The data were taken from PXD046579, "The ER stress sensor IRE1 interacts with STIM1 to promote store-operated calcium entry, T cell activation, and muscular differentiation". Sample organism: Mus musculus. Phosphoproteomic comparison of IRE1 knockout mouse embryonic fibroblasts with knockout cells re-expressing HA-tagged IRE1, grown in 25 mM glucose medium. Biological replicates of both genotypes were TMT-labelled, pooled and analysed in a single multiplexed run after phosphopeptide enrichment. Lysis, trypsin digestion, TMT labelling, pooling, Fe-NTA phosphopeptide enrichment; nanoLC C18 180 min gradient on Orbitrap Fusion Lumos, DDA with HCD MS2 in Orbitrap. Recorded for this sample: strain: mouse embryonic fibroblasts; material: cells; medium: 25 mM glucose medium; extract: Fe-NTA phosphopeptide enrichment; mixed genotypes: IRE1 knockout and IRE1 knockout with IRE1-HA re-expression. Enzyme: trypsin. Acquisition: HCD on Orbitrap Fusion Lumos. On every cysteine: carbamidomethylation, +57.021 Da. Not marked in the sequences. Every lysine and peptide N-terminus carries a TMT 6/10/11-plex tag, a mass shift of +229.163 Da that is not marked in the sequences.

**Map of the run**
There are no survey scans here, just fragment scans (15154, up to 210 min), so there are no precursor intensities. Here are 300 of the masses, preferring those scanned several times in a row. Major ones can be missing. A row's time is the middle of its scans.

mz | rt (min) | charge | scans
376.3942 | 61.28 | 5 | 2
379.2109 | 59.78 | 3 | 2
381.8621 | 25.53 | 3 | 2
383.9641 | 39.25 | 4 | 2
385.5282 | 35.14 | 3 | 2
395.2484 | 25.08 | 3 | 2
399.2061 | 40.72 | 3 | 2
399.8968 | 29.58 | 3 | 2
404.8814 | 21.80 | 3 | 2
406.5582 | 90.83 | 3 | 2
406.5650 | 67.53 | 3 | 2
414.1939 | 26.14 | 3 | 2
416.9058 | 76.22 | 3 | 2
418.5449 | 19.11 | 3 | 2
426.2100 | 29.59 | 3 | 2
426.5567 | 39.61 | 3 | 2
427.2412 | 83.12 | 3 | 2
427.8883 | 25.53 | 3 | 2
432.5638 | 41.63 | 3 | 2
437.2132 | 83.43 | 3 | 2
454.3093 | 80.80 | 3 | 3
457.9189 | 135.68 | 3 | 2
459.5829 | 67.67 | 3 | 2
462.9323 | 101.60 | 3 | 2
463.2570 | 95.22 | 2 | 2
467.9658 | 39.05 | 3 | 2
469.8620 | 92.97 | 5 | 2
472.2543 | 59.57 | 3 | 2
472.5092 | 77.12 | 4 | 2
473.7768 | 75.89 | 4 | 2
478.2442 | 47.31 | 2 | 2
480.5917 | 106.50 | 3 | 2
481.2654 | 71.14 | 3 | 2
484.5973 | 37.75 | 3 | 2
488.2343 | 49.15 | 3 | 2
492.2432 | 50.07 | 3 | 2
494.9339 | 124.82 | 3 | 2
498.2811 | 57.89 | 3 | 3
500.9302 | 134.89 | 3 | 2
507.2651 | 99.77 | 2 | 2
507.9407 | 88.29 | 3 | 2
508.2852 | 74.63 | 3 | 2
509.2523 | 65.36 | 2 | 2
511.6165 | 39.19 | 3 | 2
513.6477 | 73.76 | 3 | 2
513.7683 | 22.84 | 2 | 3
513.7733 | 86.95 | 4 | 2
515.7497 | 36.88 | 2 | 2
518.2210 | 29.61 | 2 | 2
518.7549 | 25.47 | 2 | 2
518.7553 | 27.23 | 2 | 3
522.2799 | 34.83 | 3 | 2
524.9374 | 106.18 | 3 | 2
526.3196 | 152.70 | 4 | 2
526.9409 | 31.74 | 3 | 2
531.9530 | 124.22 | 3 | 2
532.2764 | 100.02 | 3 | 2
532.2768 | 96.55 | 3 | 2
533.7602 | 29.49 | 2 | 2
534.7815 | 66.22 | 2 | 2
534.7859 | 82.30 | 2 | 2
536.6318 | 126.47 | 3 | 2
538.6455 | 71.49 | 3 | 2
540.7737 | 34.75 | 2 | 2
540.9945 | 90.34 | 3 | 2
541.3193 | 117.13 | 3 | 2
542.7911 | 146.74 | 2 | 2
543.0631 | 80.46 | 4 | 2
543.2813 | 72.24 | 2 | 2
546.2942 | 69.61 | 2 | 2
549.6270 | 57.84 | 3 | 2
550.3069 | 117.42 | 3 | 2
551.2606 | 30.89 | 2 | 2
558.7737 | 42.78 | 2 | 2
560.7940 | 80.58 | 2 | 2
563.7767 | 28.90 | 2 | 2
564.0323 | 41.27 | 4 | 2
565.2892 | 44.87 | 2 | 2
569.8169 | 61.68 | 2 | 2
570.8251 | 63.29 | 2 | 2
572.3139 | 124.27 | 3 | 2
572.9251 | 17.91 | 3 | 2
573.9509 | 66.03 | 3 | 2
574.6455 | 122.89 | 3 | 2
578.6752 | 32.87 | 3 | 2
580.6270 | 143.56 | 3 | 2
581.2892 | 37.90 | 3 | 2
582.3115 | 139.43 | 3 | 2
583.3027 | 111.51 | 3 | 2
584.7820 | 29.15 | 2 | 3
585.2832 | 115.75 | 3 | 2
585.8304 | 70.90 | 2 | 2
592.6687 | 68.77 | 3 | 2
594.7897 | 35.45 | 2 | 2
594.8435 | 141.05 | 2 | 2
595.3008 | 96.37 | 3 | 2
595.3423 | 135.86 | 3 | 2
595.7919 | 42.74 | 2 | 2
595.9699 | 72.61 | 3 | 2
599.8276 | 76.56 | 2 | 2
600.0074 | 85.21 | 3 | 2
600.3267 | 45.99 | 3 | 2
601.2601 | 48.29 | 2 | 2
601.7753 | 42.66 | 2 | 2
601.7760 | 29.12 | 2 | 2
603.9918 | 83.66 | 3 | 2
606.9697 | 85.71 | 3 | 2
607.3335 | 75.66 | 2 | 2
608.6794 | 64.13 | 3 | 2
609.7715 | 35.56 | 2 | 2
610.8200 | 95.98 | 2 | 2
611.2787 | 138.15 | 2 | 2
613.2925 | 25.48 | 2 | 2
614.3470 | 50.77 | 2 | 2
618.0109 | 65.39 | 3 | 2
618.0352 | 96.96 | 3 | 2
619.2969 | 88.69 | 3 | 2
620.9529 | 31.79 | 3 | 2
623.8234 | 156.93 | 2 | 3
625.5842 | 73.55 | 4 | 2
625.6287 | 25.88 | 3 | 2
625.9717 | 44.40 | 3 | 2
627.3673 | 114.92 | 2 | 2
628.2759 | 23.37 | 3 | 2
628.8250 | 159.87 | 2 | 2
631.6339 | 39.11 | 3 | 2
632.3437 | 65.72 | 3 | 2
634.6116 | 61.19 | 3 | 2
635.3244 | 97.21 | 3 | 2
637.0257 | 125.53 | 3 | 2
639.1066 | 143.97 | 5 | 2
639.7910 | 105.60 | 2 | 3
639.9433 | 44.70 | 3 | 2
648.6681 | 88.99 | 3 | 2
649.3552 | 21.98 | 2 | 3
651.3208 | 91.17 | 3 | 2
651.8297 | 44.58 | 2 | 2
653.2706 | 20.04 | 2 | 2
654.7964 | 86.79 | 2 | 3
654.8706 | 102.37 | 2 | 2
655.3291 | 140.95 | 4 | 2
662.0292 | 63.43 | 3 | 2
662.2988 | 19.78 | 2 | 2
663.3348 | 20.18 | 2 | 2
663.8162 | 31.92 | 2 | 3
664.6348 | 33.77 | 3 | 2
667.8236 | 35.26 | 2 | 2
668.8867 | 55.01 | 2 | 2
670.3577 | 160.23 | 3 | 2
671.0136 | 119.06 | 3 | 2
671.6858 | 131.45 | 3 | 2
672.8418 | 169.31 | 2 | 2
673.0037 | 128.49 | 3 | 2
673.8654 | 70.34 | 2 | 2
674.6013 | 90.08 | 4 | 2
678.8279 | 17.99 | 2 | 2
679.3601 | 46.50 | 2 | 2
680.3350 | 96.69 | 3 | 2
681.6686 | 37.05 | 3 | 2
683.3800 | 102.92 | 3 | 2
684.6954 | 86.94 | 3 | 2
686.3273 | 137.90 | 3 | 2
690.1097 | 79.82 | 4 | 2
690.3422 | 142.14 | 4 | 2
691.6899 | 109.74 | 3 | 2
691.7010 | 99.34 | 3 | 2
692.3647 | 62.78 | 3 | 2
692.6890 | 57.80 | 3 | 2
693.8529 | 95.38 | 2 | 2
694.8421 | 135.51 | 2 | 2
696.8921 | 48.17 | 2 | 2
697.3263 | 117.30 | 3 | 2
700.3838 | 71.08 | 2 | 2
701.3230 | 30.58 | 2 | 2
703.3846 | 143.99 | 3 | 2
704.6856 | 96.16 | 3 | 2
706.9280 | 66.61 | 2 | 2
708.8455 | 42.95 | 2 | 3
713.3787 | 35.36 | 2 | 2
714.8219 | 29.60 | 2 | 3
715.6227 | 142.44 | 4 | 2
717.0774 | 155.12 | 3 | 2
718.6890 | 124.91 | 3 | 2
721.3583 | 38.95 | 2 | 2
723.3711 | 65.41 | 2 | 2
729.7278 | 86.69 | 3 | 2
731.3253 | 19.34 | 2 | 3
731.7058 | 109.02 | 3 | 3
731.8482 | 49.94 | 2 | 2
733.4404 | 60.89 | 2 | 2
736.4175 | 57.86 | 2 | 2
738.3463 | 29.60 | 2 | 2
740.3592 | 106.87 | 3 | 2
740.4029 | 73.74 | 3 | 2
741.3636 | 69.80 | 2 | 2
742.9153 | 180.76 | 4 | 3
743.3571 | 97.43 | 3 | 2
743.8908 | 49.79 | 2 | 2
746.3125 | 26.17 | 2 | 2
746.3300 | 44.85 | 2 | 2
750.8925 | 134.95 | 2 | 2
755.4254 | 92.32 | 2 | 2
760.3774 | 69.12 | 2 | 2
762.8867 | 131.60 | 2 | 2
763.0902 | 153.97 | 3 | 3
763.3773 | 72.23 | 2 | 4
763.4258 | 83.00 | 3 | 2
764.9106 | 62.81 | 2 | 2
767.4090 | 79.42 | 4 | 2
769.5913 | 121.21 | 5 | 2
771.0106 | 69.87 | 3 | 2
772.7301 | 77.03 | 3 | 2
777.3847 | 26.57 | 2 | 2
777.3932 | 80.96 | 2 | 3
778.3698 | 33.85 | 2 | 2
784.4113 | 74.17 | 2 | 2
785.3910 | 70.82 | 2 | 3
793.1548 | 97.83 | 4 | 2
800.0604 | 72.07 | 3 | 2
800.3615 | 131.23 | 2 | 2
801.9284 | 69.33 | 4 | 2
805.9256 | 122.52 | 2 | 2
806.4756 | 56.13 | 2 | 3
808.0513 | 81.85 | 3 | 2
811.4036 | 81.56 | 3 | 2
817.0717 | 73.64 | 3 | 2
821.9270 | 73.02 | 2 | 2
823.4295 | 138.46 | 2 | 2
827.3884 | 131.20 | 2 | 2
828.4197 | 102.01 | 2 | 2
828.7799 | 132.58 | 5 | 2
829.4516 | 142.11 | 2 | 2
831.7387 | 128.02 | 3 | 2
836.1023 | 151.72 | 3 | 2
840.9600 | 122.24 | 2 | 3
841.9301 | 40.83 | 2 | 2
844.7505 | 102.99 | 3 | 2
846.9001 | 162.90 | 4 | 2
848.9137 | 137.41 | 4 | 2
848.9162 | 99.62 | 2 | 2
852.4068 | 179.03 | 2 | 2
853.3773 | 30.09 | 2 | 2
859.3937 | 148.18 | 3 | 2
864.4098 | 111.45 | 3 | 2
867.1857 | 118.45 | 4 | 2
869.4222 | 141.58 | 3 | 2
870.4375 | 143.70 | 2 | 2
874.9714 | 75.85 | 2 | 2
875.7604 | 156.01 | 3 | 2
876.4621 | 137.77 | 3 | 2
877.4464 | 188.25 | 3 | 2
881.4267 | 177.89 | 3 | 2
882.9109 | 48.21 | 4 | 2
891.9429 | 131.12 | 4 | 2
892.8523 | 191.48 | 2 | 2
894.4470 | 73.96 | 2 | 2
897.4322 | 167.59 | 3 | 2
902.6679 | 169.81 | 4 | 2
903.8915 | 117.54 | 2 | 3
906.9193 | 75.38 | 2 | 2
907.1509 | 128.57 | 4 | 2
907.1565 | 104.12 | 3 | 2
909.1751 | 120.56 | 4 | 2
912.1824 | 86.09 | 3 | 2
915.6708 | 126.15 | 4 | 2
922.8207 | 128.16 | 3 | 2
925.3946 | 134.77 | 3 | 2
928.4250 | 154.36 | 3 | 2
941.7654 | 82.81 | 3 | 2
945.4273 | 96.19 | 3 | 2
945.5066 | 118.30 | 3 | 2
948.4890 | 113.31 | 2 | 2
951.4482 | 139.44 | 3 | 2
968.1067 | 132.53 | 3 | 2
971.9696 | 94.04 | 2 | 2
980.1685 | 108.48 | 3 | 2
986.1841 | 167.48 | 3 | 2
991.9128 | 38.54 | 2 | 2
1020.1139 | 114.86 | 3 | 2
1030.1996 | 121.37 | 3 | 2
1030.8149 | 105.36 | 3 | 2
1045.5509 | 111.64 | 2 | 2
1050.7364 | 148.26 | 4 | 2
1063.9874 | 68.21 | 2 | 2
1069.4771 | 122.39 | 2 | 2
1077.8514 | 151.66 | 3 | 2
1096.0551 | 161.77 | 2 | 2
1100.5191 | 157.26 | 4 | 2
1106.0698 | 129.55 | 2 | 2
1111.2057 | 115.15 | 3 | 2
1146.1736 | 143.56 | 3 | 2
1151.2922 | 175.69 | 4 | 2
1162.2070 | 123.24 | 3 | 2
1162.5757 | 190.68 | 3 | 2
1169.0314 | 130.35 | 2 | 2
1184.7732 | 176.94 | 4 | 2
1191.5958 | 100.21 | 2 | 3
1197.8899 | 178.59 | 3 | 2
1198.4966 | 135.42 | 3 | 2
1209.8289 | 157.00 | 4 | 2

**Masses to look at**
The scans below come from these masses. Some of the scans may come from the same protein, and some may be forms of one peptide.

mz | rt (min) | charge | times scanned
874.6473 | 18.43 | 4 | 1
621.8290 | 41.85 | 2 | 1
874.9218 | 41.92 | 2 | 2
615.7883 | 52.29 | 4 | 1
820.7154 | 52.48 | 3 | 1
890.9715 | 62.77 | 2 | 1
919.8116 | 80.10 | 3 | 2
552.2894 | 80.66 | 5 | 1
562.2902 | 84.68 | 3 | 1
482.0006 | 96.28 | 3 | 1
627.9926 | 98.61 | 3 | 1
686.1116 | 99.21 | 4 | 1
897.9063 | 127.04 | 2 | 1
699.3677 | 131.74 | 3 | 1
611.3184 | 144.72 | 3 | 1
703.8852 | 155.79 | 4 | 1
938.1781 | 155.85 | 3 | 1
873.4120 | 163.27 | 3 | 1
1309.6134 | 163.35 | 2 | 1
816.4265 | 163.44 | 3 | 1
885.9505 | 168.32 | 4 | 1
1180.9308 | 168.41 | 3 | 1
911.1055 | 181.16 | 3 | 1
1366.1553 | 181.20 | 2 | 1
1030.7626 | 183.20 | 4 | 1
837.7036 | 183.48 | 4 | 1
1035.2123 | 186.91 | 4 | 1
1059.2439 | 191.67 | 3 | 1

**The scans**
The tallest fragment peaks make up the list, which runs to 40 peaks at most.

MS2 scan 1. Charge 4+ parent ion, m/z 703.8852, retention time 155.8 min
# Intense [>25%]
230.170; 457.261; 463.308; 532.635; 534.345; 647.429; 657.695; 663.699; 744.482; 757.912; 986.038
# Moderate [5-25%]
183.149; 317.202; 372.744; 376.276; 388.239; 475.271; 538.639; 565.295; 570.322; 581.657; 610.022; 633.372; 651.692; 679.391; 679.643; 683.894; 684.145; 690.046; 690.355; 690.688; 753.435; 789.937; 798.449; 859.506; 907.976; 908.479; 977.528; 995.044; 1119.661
Best candidate: SAS(ph)PSQKRPTDFIDPLASK
Reliability: 55%
Other candidates: SASPS(ph)QKRPTDFIDPLASK, probability 35%; SASPSQKRPT(ph)DFIDPLASK, probability 10%
Too few site-determining ions to place the modification firmly.
From: RNA polymerase II elongation factor ELL (Ell, O08856)
Identified fragments under the best match: y5 (744.482), y3 (534.345), b3-H3PO4 (457.261), y2 (463.308), y4 (647.429), intact tag (230.170), b14-H3PO4++ (986.038), b14+++ isotope (690.688), y1 (376.276), y16+++ (753.435), parent-H3PO4++++ isotope (679.643), b14+++ (690.355), b11-H3PO4++ (798.449), b11+++ (565.295), b1 (317.202), y6 (859.506), parent-H3PO4++++ (679.391), y8 (1119.661), b2 (388.239), y5++ (372.744)

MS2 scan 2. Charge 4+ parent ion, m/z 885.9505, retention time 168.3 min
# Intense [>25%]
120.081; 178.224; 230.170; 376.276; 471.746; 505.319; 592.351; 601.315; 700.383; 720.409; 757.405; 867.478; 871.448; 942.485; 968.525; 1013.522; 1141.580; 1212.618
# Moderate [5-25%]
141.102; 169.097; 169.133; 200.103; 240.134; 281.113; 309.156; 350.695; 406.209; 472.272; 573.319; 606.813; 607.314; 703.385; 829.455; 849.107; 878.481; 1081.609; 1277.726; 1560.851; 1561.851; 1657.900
Best candidate: GGQEVGNAAQAPAPAAS(ph)PPPEGPVLTFQSEK
Reliability: 99%
From: Menin (Men1, O88559)
Identified fragments: b4 (601.315), y3 (592.351), immonium F (120.081), b7 (871.448), b5 (700.383), b10 (1141.580), b9 (1013.522), y4 (720.409), intact tag (230.170), b8 (942.485), y1 (376.276), y6 (968.525), b6 (757.405), b11 (1212.618), y5 (867.478), y2 (505.319), internal AP (169.097), y13++ (829.455), y12 isotope (1561.851), y13 (1657.900), y7 (1081.609), b3 (472.272), internal AP-CO (141.102), y9 (1277.726), y4-NH3 (703.385), y12 (1560.851), a4 (573.319), internal AQ (200.103), internal APA (240.134)

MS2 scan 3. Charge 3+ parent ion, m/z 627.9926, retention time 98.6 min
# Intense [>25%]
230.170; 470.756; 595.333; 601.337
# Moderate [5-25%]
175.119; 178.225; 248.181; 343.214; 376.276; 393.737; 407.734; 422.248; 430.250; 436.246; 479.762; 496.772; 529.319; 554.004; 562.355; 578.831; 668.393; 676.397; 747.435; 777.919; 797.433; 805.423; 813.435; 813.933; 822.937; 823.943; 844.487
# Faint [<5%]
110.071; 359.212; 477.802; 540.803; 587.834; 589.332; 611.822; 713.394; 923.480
Best candidate: EAVREGS(ph)PANWK
Reliability: 99%
From: Actin-like protein 6A (Actl6a, Q9Z2N8)
Identified fragments: parent-H3PO4+++ (595.333), b7-H3PO4++ (470.756), intact tag (230.170), y5 (844.487), y1 (376.276), y3 (676.397), y2 (562.355), b2 (430.250), b6++ (436.246), b4++ (343.214), b3 (529.319), b5++ (407.734), y4 (747.435), b4-NH3 (668.393), b5-NH3 (797.433), b10-H3PO4++ (611.822), y11-H3PO4++ (713.394), b1 (359.212)

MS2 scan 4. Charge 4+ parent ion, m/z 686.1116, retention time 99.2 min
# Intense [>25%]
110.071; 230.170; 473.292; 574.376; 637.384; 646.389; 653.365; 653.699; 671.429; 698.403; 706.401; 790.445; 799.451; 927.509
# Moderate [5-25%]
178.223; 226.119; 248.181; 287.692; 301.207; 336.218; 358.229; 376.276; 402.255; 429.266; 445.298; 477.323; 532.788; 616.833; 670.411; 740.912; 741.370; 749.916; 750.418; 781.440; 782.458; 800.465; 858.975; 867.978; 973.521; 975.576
Best candidate: ATAPQTQHVS(ph)PMRQVEPPTK
Reliability: 99%
From: Elongation factor 1-delta (Eef1d, P57776)
Identified fragments: b3 (473.292), y4 (671.429), y3 (574.376), intact tag (230.170), y10++ (706.401), immonium H (110.071), b7 (927.509), y12-H3PO4++ (790.445), b5 (698.403), b6 (799.451), b2 (402.255), y4++ (336.218), y1 (376.276), y11-H3PO4++ (740.912), y2 (477.323), y13-H3PO4++ (858.975), b10-H3PO4++ (616.833), b8++ (532.788), y3++ (287.692), a5 (670.411), internal PMRQVE (741.370), b6-H2O (781.440), y5-H2O (782.458), internal PQ (226.119), b1 (301.207), a3 (445.298), y15-H3PO4++ (973.521), y5 (800.465)

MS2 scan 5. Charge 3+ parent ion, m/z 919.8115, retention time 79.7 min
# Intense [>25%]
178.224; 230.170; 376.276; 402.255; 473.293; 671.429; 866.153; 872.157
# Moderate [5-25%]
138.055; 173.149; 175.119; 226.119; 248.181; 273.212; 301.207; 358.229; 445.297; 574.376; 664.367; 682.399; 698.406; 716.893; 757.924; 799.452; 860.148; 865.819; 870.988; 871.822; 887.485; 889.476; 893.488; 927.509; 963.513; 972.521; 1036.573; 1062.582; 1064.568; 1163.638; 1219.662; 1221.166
Relative to scan 4, this peptide measures about 16.00 Da heavier. Recurring here: scan 4's b2, b3, b5, b6, b7, y1, y3 and y4.
Best candidate: ATAPQTQHVS(ph)PM(ox)RQVEPPTK
Reliability: 99%
From: Elongation factor 1-delta (Eef1d, P57776)
Identified fragments: intact tag (230.170), y4 (671.429), b3 (473.293), y1 (376.276), b2 (402.255), b1 (301.207), a1 (273.212), b7 (927.509), y3 (574.376), a3 (445.297), b5 (698.406), b8 (1064.568), b6 (799.452), b9 (1163.638), a8 (1036.573)

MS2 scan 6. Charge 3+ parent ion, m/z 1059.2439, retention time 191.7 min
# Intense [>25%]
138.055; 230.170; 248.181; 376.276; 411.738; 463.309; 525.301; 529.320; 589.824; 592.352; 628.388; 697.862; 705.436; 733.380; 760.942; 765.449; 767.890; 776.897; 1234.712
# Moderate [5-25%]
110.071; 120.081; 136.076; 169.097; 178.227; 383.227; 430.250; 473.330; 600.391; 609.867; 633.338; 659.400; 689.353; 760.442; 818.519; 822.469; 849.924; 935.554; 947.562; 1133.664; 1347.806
Best candidate: EAVVHGLNESEASYLITSVELLESK
Reliability: 99%
From: Long-chain-fatty-acid--CoA ligase 4 (Acsl4, Q9QUJ7)
Identified fragments: intact tag (230.170), b13-H2O++ (767.890), b4 (628.388), y2 (463.309), b3 (529.320), b12++ (733.380), y1 (376.276), b9++ (589.824), b6++ (411.738), b11++ (697.862), b13++ (776.897), y3 (592.352), b8++ (525.301), y4 (705.436), y9 (1234.712), b5 (765.449), b6 (822.469), y6 (947.562), immonium H (110.071), b10++ (633.338), b11-NH3++ (689.353), immonium Y (136.076), b5++ (383.227), b2 (430.250), y8 (1133.664), y5 (818.519), a4 (600.391), b7 (935.554), y10 (1347.806)

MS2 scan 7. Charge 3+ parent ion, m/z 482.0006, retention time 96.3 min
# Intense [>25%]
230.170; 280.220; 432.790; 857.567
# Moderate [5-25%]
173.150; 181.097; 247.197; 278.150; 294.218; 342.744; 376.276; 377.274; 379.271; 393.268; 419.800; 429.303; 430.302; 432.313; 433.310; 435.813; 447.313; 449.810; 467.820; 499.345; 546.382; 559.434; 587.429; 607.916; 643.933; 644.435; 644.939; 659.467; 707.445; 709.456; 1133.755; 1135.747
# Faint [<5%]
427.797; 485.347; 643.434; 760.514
Best candidate: KPTLVAK
Reliability: 99%
From: Elongation factor 1-delta (Eef1d, P57776)
Identified fragments: intact tag (230.170), y6 (857.567), b1++ (294.218), b1 (587.429), y2 (447.313), y3 (546.382), y1 (376.276), a1 (559.434), b4++ (449.810), b2++ (342.744), y2-H2O (429.303), b5++ (499.345), b3++ (393.268), y4 (659.467), y5 (760.514)

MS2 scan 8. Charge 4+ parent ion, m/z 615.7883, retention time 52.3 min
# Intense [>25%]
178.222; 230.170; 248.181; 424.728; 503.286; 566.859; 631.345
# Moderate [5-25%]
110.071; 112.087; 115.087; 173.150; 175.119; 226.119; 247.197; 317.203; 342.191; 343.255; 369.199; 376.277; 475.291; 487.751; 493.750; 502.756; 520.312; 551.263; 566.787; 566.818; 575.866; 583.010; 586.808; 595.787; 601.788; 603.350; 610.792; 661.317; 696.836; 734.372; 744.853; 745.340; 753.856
Best candidate: LCQPQNATTDSS(ph)PPREHGR
Reliability: 80%
Other candidates: LCQPQNATTDS(ph)SPPREHGR, probability 15%
Too few site-determining ions to place the modification firmly.
From: RNA polymerase II elongation factor ELL (Ell, O08856)
Identified fragments under the best match: b3 (631.345), intact tag (230.170), y7++ (424.728), b2 (503.286), b1 (343.255), a3 (603.350), y12-H3PO4++ (661.317), y1 (175.119), y9-H3PO4++ (502.756), internal QP (226.119), y14-H3PO4++ (753.856), y11-H3PO4++ (610.792), immonium H (110.071), a2 (475.291), y6-NH3 (734.372), y13-H3PO4++ (696.836), immonium R-NH3 (112.087), y3 (369.199)

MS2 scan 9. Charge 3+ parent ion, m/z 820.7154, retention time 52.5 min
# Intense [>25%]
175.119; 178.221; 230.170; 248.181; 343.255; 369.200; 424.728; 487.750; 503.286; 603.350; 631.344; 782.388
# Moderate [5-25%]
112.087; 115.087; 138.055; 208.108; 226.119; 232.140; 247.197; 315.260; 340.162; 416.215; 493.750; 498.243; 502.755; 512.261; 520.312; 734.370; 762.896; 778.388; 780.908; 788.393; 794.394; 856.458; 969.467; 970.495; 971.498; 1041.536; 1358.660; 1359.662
Best candidate: LCQPQNATTDSS(ph)PPREHGR
Reliability: 85%
Other candidates: LCQPQNATTDS(ph)SPPREHGR, probability 10%
Too few site-determining ions to place the modification firmly.
From: RNA polymerase II elongation factor ELL (Ell, O08856)
Identified fragments under the best match: b3 (631.344), intact tag (230.170), y7++ (424.728), b2 (503.286), b1 (343.255), y1 (175.119), y3 (369.200), a3 (603.350), a1 (315.260), internal QP (226.119), y9-H3PO4++ (502.755), y6-NH3 (734.370), b5 (856.458), y7-NH3++ (416.215), b10 isotope (1359.662), y4 (498.243), b6 (970.495), b6 isotope (971.498), b10 (1358.660), internal PQN (340.162), immonium R-NH3 (112.087), b7 (1041.536), y2 (232.140)

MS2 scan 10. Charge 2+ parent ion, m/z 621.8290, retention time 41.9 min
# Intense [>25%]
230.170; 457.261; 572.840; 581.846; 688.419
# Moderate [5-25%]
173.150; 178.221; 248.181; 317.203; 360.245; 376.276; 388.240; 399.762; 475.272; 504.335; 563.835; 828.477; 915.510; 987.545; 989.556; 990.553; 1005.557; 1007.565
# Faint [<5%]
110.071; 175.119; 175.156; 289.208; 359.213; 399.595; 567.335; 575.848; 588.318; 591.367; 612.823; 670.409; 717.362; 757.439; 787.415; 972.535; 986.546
Best candidate: SAS(ph)PSQK
Reliability: 99%
From: RNA polymerase II elongation factor ELL (Ell, O08856)
Identified fragments: parent-H3PO4++ (572.840), intact tag (230.170), b3-H3PO4 (457.261), y4 (688.419), b1 (317.203), y1 (376.276), b2 (388.240), y6-H3PO4 (828.477), a2 (360.245), y2 (504.335), a1 (289.208), y5-H3PO4 (757.439), parent-H2O++ (612.823), y3 (591.367), y4-H2O (670.409)

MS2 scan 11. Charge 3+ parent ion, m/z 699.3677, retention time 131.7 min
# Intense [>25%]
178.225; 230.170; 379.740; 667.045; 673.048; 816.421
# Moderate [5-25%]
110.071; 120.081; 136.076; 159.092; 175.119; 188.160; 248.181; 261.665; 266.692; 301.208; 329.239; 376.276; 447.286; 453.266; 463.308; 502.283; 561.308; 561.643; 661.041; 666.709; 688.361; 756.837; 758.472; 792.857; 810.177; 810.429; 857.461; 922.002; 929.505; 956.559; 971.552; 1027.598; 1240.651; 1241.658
Best candidate: ANSWQLVET(ph)PEKR
Reliability: 99%
From: Disks large-associated protein 4 (Dlgap4, B1AZP2)
Identified fragments: intact tag (230.170), y4++ (379.740), b5 (816.421), parent-H3PO4+++ (666.709), y1 (175.119), b4 (688.361), b6 (929.505), y2++ (266.692), b3 (502.283), b9-H3PO4 isotope (1241.658), b9-H3PO4 (1240.651), immonium W (159.092), y4 (758.472), b1 (301.208)

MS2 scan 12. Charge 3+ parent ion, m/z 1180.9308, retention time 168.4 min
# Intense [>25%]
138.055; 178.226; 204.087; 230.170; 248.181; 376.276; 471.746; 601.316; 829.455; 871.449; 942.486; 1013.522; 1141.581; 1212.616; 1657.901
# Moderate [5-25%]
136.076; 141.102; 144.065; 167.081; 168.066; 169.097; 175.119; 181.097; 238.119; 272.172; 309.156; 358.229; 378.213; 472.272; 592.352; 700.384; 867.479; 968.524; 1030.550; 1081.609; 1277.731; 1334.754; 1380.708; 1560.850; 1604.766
The same neutral mass as scan 2, at another charge and at about the same time. The peaks in common include that scan's y3, y5, y6, y7, y9, y12, y13 and y13++.
Best candidate: GGQEVGNAAQAPAPAAS(ph)PPPEGPVLTFQSEK
Reliability: 99%
From: Menin (Men1, O88559)
Identified fragments: intact tag (230.170), b10 (1141.581), b11 (1212.616), b9 (1013.522), y1 (376.276), b8 (942.486), b7 (871.449), y13++ (829.455), y13 (1657.901), b4 (601.316), y12 (1560.850), y9 (1277.731), y6 (968.524), b5 (700.384), y10 (1334.754), internal AP (169.097), y7 (1081.609), b13 (1380.708), y5 (867.479), b3 (472.272), y3 (592.352), internal AP-CO (141.102)

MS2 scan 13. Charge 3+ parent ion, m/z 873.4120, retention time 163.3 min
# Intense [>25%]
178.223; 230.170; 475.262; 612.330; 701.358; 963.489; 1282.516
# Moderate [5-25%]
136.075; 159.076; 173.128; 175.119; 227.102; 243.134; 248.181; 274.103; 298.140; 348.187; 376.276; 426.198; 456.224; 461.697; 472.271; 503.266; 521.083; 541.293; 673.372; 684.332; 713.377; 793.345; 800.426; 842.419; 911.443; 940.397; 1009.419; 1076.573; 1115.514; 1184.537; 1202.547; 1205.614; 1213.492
Best candidate: QNS(ph)ATESADSIEIYVPEAQTR
Reliability: 99%
From: Disks large-associated protein 4 (Dlgap4, B1AZP2)
Identified fragments: y6 (701.358), y8 (963.489), y4 (475.262), intact tag (230.170), b10-H2O (1282.516), b4-H3PO4 (612.330), y7 (800.426), y10 (1205.614), b6 (940.397), y9 (1076.573), b5-H2O (793.345), b7-H2O (1009.419), y1 (175.119), b6-H3PO4 (842.419), internal PEA (298.140), b3-H3PO4 (541.293), immonium Y (136.075), internal SAD (274.103), internal PE (227.102), y6-NH3 (684.332), b5-H3PO4 (713.377), b9-H3PO4 (1115.514), b2 (472.271), b10-H3PO4 (1202.547), internal IE (243.134), internal PEAQ (426.198), b9 (1213.492), internal SA (159.076)

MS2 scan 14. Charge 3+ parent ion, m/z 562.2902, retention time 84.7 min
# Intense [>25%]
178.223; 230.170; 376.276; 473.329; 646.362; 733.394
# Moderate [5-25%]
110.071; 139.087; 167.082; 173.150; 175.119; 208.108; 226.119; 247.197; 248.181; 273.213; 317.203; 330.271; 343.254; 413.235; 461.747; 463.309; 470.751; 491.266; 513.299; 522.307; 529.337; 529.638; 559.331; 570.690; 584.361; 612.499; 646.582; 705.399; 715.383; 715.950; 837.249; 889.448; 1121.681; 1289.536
Best candidate: LSESSSS(ph)PQPK
Reliability: 90%
Other candidates: LSESSS(ph)SPQPK, probability 10%
Too few site-determining ions to place the modification firmly.
From: MSL complex subunit 3 (Msl3, Q9WVG9)
Identified fragments under the best match: intact tag (230.170), y2 (473.329), y1 (376.276), b5 (733.394), b4 (646.362), b3 (559.331), y3-NH3 (584.361), a5 (705.399), b7-H3PO4 (889.448), b5-H2O (715.383), b1 (343.254)

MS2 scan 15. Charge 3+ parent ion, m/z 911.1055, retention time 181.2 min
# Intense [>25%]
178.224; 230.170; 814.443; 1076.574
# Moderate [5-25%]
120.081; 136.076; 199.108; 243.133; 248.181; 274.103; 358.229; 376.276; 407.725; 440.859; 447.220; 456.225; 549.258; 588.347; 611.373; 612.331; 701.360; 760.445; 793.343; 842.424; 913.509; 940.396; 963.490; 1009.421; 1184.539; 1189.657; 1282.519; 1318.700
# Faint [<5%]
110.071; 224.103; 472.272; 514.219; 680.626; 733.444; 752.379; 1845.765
Against scan 13, the neutral mass is about 113.08 Da heavier. Recurring here: scan 13's b2 and b6. Moved by the same mass: scan 13's y4 to 588.347 (y5 here), y6 to 814.443 (y7 here), y7 to 913.509 (y8 here), y8 to 1076.574 (y9 here), y9 to 1189.657 (y10 here).
Best candidate: QNS(ph)ATESADSIEIYVPEAQTRL
Reliability: 85%
Other candidates: none of these, probability 15%
From: Disks large-associated protein 4 (Dlgap4, B1AZP2)
Identified fragments: y7 (814.443), y9 (1076.574), intact tag (230.170), b10-H2O (1282.519), y5 (588.347), b4-H3PO4 (612.331), y11 (1318.700), y10 (1189.657), b6 (940.396), y8 (913.509), y7++ (407.725), immonium Y (136.076), b6-H3PO4 (842.424), b7-H2O (1009.421), internal IE (243.133), b1 (358.229), internal SAD (274.103), b5-H2O (793.343), b2 (472.272)

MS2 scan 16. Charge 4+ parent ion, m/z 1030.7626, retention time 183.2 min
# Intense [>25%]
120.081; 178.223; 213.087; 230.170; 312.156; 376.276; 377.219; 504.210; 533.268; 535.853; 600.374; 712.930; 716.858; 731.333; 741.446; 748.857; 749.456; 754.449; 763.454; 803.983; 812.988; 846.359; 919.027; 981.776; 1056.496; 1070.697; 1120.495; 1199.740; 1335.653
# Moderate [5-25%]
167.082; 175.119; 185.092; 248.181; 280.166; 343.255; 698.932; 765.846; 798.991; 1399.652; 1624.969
Best candidate: LAALKDEPQTVPDVPSFGDSPPLS(ph)PIDM(ox)DTQER
Reliability: 90%
From: Transcription factor JunD (Jund, P15066)
Identified fragments: b10++ (763.454), b10-H2O++ (754.449), intact tag (230.170), y9-CH4SO (1056.496), b11++ (812.988), b13++ (919.027), b7++ (600.374), b11-H2O++ (803.983), b6++ (535.853), y4 (533.268), b9++ (712.930), b6 (1070.697), b7 (1199.740), internal PD (213.087), y13-H3PO4++ (748.857), y6-CH4SO (731.333), y7-CH4SO (846.359), y9 (1120.495), internal PSFGD (504.210), internal VPD (312.156), immonium F (120.081), y1 (175.119), internal PS (185.092), internal PS-H2O (167.082), b11 (1624.969), b1 (343.255), y12-H3PO4 (1399.652)

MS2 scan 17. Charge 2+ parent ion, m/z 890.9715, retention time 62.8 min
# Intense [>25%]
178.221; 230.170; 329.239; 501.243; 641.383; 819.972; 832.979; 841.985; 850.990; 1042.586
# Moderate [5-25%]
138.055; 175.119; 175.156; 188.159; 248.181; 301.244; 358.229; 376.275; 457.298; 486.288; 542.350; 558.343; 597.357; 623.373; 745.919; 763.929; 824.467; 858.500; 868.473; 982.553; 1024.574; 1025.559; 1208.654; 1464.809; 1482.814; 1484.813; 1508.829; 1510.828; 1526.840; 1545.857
Best candidate: VQTT(ph)PSKPGGDR
Reliability: 99%
From: Cell division cycle protein 20 homolog (Cdc20, Q9JJ66)
Identified fragments: intact tag (230.170), y8 (1042.586), b4-H3PO4 (641.383), parent-H3PO4++ (841.985), b1 (329.239), y5 (501.243), a1 (301.244), y1 (175.119), b2 (457.298), y8-NH3 (1025.559), b3 (558.343), internal PSK (542.350), y6 (858.500), y8-H2O (1024.574)

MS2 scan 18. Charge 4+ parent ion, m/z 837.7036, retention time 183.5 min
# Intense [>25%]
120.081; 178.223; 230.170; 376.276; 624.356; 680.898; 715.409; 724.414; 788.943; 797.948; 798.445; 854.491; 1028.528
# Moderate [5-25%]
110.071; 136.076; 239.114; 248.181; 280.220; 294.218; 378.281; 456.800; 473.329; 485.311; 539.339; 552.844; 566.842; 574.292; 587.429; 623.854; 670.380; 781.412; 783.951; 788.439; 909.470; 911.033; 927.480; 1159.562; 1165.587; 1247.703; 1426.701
Best candidate: KPVEGYDISFLITNFHTEQMYK
Reliability: 99%
From: Actin-related protein 2/3 complex subunit 4 (Arpc4, P59999)
Identified fragments: b7++ (624.356), b9++ (724.414), b9-H2O++ (715.409), intact tag (230.170), y6 (1028.528), b10-H2O++ (788.943), y4 (798.445), b11++ (854.491), b10++ (797.948), y1 (376.276), b8++ (680.898), immonium F (120.081), y2 (539.339), immonium H (110.071), y5 (927.480), y3 (670.380), b1 (587.429), y7 (1165.587), b4++ (456.800), immonium Y (136.076), b7 (1247.703), y7-H2O++ (574.292), b1++ (294.218), b12++ (911.033), b5++ (485.311), b6++ (566.842), internal HT (239.114), y4-NH3 (781.412), y9 (1426.701), y5-H2O (909.470)

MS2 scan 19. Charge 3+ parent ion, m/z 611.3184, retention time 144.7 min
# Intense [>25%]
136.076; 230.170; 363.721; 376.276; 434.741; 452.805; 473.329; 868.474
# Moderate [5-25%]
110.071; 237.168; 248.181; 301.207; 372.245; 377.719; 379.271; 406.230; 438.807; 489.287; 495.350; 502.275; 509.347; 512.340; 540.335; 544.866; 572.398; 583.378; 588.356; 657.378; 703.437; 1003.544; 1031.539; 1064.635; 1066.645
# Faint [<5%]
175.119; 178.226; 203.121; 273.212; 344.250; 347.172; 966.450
Best candidate: ASTVS(ph)PGGYMVPK
Reliability: 99%
From: Transcription factor Gibbin (Ahdc1, Q6PAL7)
Identified fragments: y2 (473.329), intact tag (230.170), immonium Y (136.076), y1 (376.276), b8-H3PO4 (868.474), b5-H3PO4 (657.378), b1 (301.207), y3 (572.398), b9-H3PO4 (1031.539), b3 (489.287), y2++ (237.168), b4 (588.356), y4 (703.437), b8 (966.450), a1 (273.212)

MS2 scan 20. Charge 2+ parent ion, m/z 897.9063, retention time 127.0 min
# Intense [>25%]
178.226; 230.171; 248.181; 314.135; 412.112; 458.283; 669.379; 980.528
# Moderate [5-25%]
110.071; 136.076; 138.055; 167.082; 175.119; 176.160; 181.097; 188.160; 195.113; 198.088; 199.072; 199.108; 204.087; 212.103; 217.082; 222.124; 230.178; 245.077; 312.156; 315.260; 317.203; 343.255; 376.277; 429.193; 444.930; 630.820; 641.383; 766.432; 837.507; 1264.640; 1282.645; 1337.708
Best candidate: IDPNPVDSQSTPS(ph)E
Reliability: 98%
From: TIP41-like protein (Tiprl, Q8BH58)
Identified fragments: intact tag (230.171), b2 (458.283), b4 (669.379), y3 (412.112), b7 (980.528), y3-H3PO4 (314.135), y2-H3PO4 (217.082), b1 (343.255), a1 (315.260), a4 (641.383), internal PVD (312.156), internal TP (199.108), internal PN (212.103), b10 (1282.645), b5 (766.432), b10-H2O (1264.640), internal TP-H2O (181.097)

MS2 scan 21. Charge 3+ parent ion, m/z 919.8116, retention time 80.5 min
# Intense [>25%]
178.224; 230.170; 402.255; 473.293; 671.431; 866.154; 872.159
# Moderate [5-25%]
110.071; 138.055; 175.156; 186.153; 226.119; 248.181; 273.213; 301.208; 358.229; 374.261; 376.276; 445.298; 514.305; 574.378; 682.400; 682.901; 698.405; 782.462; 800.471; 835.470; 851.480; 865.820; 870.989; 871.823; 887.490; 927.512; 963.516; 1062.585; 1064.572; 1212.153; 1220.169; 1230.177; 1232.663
The same precursor as scan 5. Shared peaks include scan 5's b2, b3, b5, b7, b8, y1, y3 and y4.
Best candidate: ATAPQTQHVS(ph)PM(ox)RQVEPPTK
Reliability: 99%
From: Elongation factor 1-delta (Eef1d, P57776)
Identified fragments: intact tag (230.170), y4 (671.431), b3 (473.293), b2 (402.255), y1 (376.276), b1 (301.208), b7 (927.512), a1 (273.213), y3 (574.378), a3 (445.298), immonium H (110.071), y5-H2O (782.462), a2 (374.261), b5 (698.405), y5 (800.471), b10-H3PO4 (1232.663), b8 (1064.572), internal PQ (226.119), y7++ (514.305)

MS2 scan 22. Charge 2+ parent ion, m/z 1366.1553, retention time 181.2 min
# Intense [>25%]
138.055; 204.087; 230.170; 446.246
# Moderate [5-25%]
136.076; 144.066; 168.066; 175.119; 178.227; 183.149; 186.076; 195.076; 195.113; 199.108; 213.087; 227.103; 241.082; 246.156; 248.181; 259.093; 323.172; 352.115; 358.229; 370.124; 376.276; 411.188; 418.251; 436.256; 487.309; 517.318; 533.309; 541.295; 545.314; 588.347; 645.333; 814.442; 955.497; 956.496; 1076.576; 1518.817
Same neutral mass as scan 15, at another charge and at about the same time. Recurring here: that scan's b1, y5, y7 and y9.
Best candidate: QNS(ph)ATESADSIEIYVPEAQTRL
Reliability: 70%
Other candidates: QNSATES(ph)ADSIEIYVPEAQTRL, probability 10%; QNSAT(ph)ESADSIEIYVPEAQTRL, probability 5%
Too few site-determining ions to place the modification firmly.
From: Disks large-associated protein 4 (Dlgap4, B1AZP2)
Identified fragments under the best match: intact tag (230.170), y13 (1518.817), b1 (358.229), y7 (814.442), b3-H3PO4 (541.295), immonium Y (136.076), y5 (588.347), y9 (1076.576)

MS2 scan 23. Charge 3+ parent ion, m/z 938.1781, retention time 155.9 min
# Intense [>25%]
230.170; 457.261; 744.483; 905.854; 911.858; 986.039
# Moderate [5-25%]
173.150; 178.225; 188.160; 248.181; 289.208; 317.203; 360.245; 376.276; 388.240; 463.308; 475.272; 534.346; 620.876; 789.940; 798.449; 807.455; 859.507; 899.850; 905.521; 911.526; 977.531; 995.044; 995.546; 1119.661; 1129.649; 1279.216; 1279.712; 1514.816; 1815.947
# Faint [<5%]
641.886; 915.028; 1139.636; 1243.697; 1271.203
Against scan 10, this peptide measures about 1569.87 Da heavier. The peaks in common include that scan's b1, b2 and y1.
Best candidate: SAS(ph)PSQKRPTDFIDPLASK
Reliability: 80%
Other candidates: SASPS(ph)QKRPTDFIDPLASK, probability 15%
Too few site-determining ions to place the modification firmly.
From: RNA polymerase II elongation factor ELL (Ell, O08856)
Identified fragments under the best match: y5 (744.483), intact tag (230.170), b14-H3PO4++ (986.039), b3-H3PO4 (457.261), b11-H3PO4++ (798.449), parent-H3PO4+++ (905.521), y2 (463.308), y3 (534.346), y1 (376.276), b1 (317.203), y8 (1119.661), b2 (388.240), y16++ (1129.649), a1 (289.208), y6 (859.507), a2 (360.245), b8-H3PO4++ (641.886)

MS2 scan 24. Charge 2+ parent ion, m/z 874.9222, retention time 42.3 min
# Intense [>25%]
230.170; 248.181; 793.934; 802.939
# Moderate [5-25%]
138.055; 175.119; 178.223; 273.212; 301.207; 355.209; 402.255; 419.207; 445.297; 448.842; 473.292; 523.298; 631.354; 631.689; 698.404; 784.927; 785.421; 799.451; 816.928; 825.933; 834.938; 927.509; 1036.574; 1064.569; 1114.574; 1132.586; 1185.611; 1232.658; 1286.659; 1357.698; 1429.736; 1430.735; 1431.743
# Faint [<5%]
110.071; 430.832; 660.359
Against scan 5, the neutral mass is about 1008.58 Da lighter. Recurring here: that scan's b1, b2, b3, b5, b6, b7 and b8.
Best candidate: ATAPQTQHVS(ph)PM(ox)R
Reliability: 99%
From: Elongation factor 1-delta (Eef1d, P57776)
Identified fragments: intact tag (230.170), b3 (473.292), b2 (402.255), y3-CH4SO (355.209), b1 (301.207), b7 (927.509), parent-H3PO4++ (825.933), a8 (1036.574), a1 (273.212), b8 (1064.569), a3 (445.297), y1 (175.119), b10-H3PO4 (1232.658), y3 (419.207), b6 (799.451), b5 (698.404), immonium H (110.071)

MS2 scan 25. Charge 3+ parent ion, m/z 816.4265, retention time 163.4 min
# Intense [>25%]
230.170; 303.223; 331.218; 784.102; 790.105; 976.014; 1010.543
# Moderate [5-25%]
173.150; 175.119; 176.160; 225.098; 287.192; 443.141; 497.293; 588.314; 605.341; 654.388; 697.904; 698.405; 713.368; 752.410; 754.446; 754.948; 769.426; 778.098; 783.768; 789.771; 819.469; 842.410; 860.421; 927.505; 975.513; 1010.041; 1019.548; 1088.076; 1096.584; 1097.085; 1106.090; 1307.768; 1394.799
Best candidate: TPS(ph)SEEISPTKFPGLYR
Reliability: 65%
Other candidates: TPSS(ph)EEISPTKFPGLYR, probability 35%
Too few site-determining ions to place the modification firmly.
From: RalA-binding protein 1 (Ralbp1, Q62172)
Identified fragments under the best match: intact tag (230.170), b1 (331.218), a1 (303.223), y5 (605.341), parent-H3PO4+++ (783.768), y9 (1307.768), y1 (175.119), b6-H3PO4 (842.410), y10 (1394.799), y9++ (654.388), y10++ isotope (698.405), y10++ (697.904), y6 (752.410), y16-H3PO4++ (1010.041), y11++ isotope (754.948), b3-H3PO4 (497.293), b5-H3PO4 (713.368), y5-NH3 (588.314), y11++ (754.446)

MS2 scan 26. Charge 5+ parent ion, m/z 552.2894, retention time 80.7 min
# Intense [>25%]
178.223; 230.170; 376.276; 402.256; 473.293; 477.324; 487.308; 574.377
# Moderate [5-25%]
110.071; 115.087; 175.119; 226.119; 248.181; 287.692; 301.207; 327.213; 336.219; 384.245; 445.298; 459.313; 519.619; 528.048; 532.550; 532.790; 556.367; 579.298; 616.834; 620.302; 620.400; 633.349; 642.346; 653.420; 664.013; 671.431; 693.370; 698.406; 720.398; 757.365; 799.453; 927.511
The same neutral mass as scan 5, in a different charge state. The peaks in common include scan 5's b2, b3, b5, b6, b7, y1, y3 and y4.
Best candidate: ATAPQTQHVS(ph)PM(ox)RQVEPPTK
Reliability: 99%
From: Elongation factor 1-delta (Eef1d, P57776)
Identified fragments: b3 (473.293), intact tag (230.170), y1 (376.276), y3 (574.377), y2 (477.324), b2 (402.256), y4++ (336.219), immonium H (110.071), y3-H2O (556.367), b10-H3PO4++ (616.834), y2-H2O (459.313), b7 (927.511), y4 (671.431), a3 (445.298), y3++ (287.692), y4-H2O++ (327.213), internal PQ (226.119), b8++ (532.790), b5 (698.406), b1 (301.207), y4-H2O (653.420), b2-H2O (384.245), internal PM(ox)RQVE (757.365), b14+++ (620.302), b6 (799.453)

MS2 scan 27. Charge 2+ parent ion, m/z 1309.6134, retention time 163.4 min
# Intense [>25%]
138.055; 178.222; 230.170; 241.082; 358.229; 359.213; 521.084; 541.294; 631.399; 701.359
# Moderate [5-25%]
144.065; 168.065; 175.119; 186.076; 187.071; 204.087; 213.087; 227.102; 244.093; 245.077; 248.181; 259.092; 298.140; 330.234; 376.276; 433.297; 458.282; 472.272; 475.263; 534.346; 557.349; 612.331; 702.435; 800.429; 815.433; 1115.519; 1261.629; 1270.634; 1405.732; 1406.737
Same neutral mass as scan 13, at another charge and at about the same time. Recurring here: scan 13's b2, y1, y4, y6 and y7.
Best candidate: QNS(ph)ATESADSIEIYVPEAQTR
Reliability: 85%
Other candidates: none of these, probability 15%
From: Disks large-associated protein 4 (Dlgap4, B1AZP2)
Identified fragments: intact tag (230.170), y6 (701.359), b1 (358.229), b3-H3PO4 (541.294), y4 (475.263), y1 (175.119), b2 (472.272), a1 (330.234), y12 (1405.732), b4-H3PO4 (612.331), b9-H3PO4 (1115.519), y7 (800.429), internal PEA (298.140)

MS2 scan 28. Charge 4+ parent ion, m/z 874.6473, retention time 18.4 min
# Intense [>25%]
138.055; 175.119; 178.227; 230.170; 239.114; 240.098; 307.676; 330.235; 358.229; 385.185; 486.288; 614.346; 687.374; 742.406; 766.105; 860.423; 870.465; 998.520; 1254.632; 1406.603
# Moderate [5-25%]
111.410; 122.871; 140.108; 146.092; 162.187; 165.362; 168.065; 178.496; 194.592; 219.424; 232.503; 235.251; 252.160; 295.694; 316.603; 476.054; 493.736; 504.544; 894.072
Best candidate: no confident match

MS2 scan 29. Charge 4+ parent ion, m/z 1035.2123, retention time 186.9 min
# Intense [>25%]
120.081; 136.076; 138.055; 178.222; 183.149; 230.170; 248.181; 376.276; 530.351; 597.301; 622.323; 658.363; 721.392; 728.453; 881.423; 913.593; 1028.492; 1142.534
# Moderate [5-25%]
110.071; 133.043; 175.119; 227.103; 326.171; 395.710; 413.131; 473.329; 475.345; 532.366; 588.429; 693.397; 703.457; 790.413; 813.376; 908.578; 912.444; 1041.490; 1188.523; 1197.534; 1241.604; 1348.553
Best candidate: FMNVCFCCPIGQGYGLTESCGAGTVTEVTDYTTGR
Reliability: 90%
From: Long-chain-fatty-acid--CoA ligase 4 (Acsl4, Q9QUJ7)
Identified fragments: intact tag (230.170), y10 (1142.534), immonium F (120.081), b3 (622.323), b5 (881.423), y5 (597.301), b4 (721.392), immonium Y (136.076), b6 (1028.492), b8 (1348.553), immonium C(cam) (133.043), y1 (175.119), b7 (1188.523), y8 (912.444), y7 (813.376), y9 (1041.490), a4 (693.397), y11 (1241.604)

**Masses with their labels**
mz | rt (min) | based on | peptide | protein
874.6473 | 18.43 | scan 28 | unknown | -
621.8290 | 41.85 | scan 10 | SAS(ph)PSQK | Ell
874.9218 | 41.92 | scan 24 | ATAPQTQHVS(ph)PM(ox)R | Eef1d
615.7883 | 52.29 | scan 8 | LCQPQNATTDSS(ph)PPREHGR (site uncertain) | Ell
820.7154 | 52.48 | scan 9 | LCQPQNATTDSS(ph)PPREHGR (site uncertain) | Ell
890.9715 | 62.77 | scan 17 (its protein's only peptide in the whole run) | VQTT(ph)PSKPGGDR | Cdc20 (rests on one peptide)
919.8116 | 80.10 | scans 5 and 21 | ATAPQTQHVS(ph)PM(ox)RQVEPPTK | Eef1d
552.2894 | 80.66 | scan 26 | ATAPQTQHVS(ph)PM(ox)RQVEPPTK | Eef1d
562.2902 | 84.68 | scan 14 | LSESSSS(ph)PQPK (site uncertain) | Msl3
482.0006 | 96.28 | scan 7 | KPTLVAK | Eef1d
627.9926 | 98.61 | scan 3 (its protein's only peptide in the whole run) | EAVREGS(ph)PANWK | Actl6a (rests on one peptide)
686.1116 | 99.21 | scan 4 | ATAPQTQHVS(ph)PMRQVEPPTK | Eef1d
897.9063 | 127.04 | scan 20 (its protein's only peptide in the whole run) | IDPNPVDSQSTPS(ph)E | Tiprl (rests on one peptide)
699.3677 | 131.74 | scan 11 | ANSWQLVET(ph)PEKR | Dlgap4
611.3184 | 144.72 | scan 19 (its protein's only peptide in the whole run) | ASTVS(ph)PGGYMVPK | Ahdc1 (rests on one peptide)
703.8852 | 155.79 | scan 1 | SAS(ph)PSQKRPTDFIDPLASK (site uncertain) | Ell
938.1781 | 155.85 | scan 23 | SAS(ph)PSQKRPTDFIDPLASK (site uncertain) | Ell
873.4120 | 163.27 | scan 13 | QNS(ph)ATESADSIEIYVPEAQTR | Dlgap4
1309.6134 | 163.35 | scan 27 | QNS(ph)ATESADSIEIYVPEAQTR | Dlgap4
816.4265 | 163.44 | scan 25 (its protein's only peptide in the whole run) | TPS(ph)SEEISPTKFPGLYR (site uncertain) | Ralbp1 (rests on one peptide)
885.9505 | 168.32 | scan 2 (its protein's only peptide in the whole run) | GGQEVGNAAQAPAPAAS(ph)PPPEGPVLTFQSEK | Men1 (rests on one peptide)
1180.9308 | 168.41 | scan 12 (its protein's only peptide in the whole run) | GGQEVGNAAQAPAPAAS(ph)PPPEGPVLTFQSEK | Men1 (rests on one peptide)
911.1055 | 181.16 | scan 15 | QNS(ph)ATESADSIEIYVPEAQTRL | Dlgap4
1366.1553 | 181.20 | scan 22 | QNS(ph)ATESADSIEIYVPEAQTRL (site uncertain) | Dlgap4
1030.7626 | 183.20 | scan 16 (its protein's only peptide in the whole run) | LAALKDEPQTVPDVPSFGDSPPLS(ph)PIDM(ox)DTQER | Jund (rests on one peptide)
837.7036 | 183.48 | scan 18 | KPVEGYDISFLITNFHTEQMYK | Arpc4
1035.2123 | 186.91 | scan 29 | FMNVCFCCPIGQGYGLTESCGAGTVTEVTDYTTGR | Acsl4
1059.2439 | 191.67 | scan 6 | EAVVHGLNESEASYLITSVELLESK | Acsl4

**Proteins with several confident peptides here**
- Scans 1, 8, 9, 10 and 23: 3 peptides of RNA polymerase II elongation factor ELL (Ell, O08856). These scans cover residues 289-326 of its 602 residues.
- Scans 4, 5, 7, 21, 24 and 26: 3 peptides of Elongation factor 1-delta (Eef1d, P57776). These scans cover residues 124-143 and 189-195 of its 281 residues.
- Scans 6 and 29: 2 peptides of Long-chain-fatty-acid--CoA ligase 4 (Acsl4, Q9QUJ7). These scans cover residues 187-211 and 453-487 of its 711 residues.
- Scans 11, 13, 15, 22 and 27: 3 peptides of Disks large-associated protein 4 (Dlgap4, B1AZP2). These scans cover residues 907-919 and 971-992 of its 992 residues.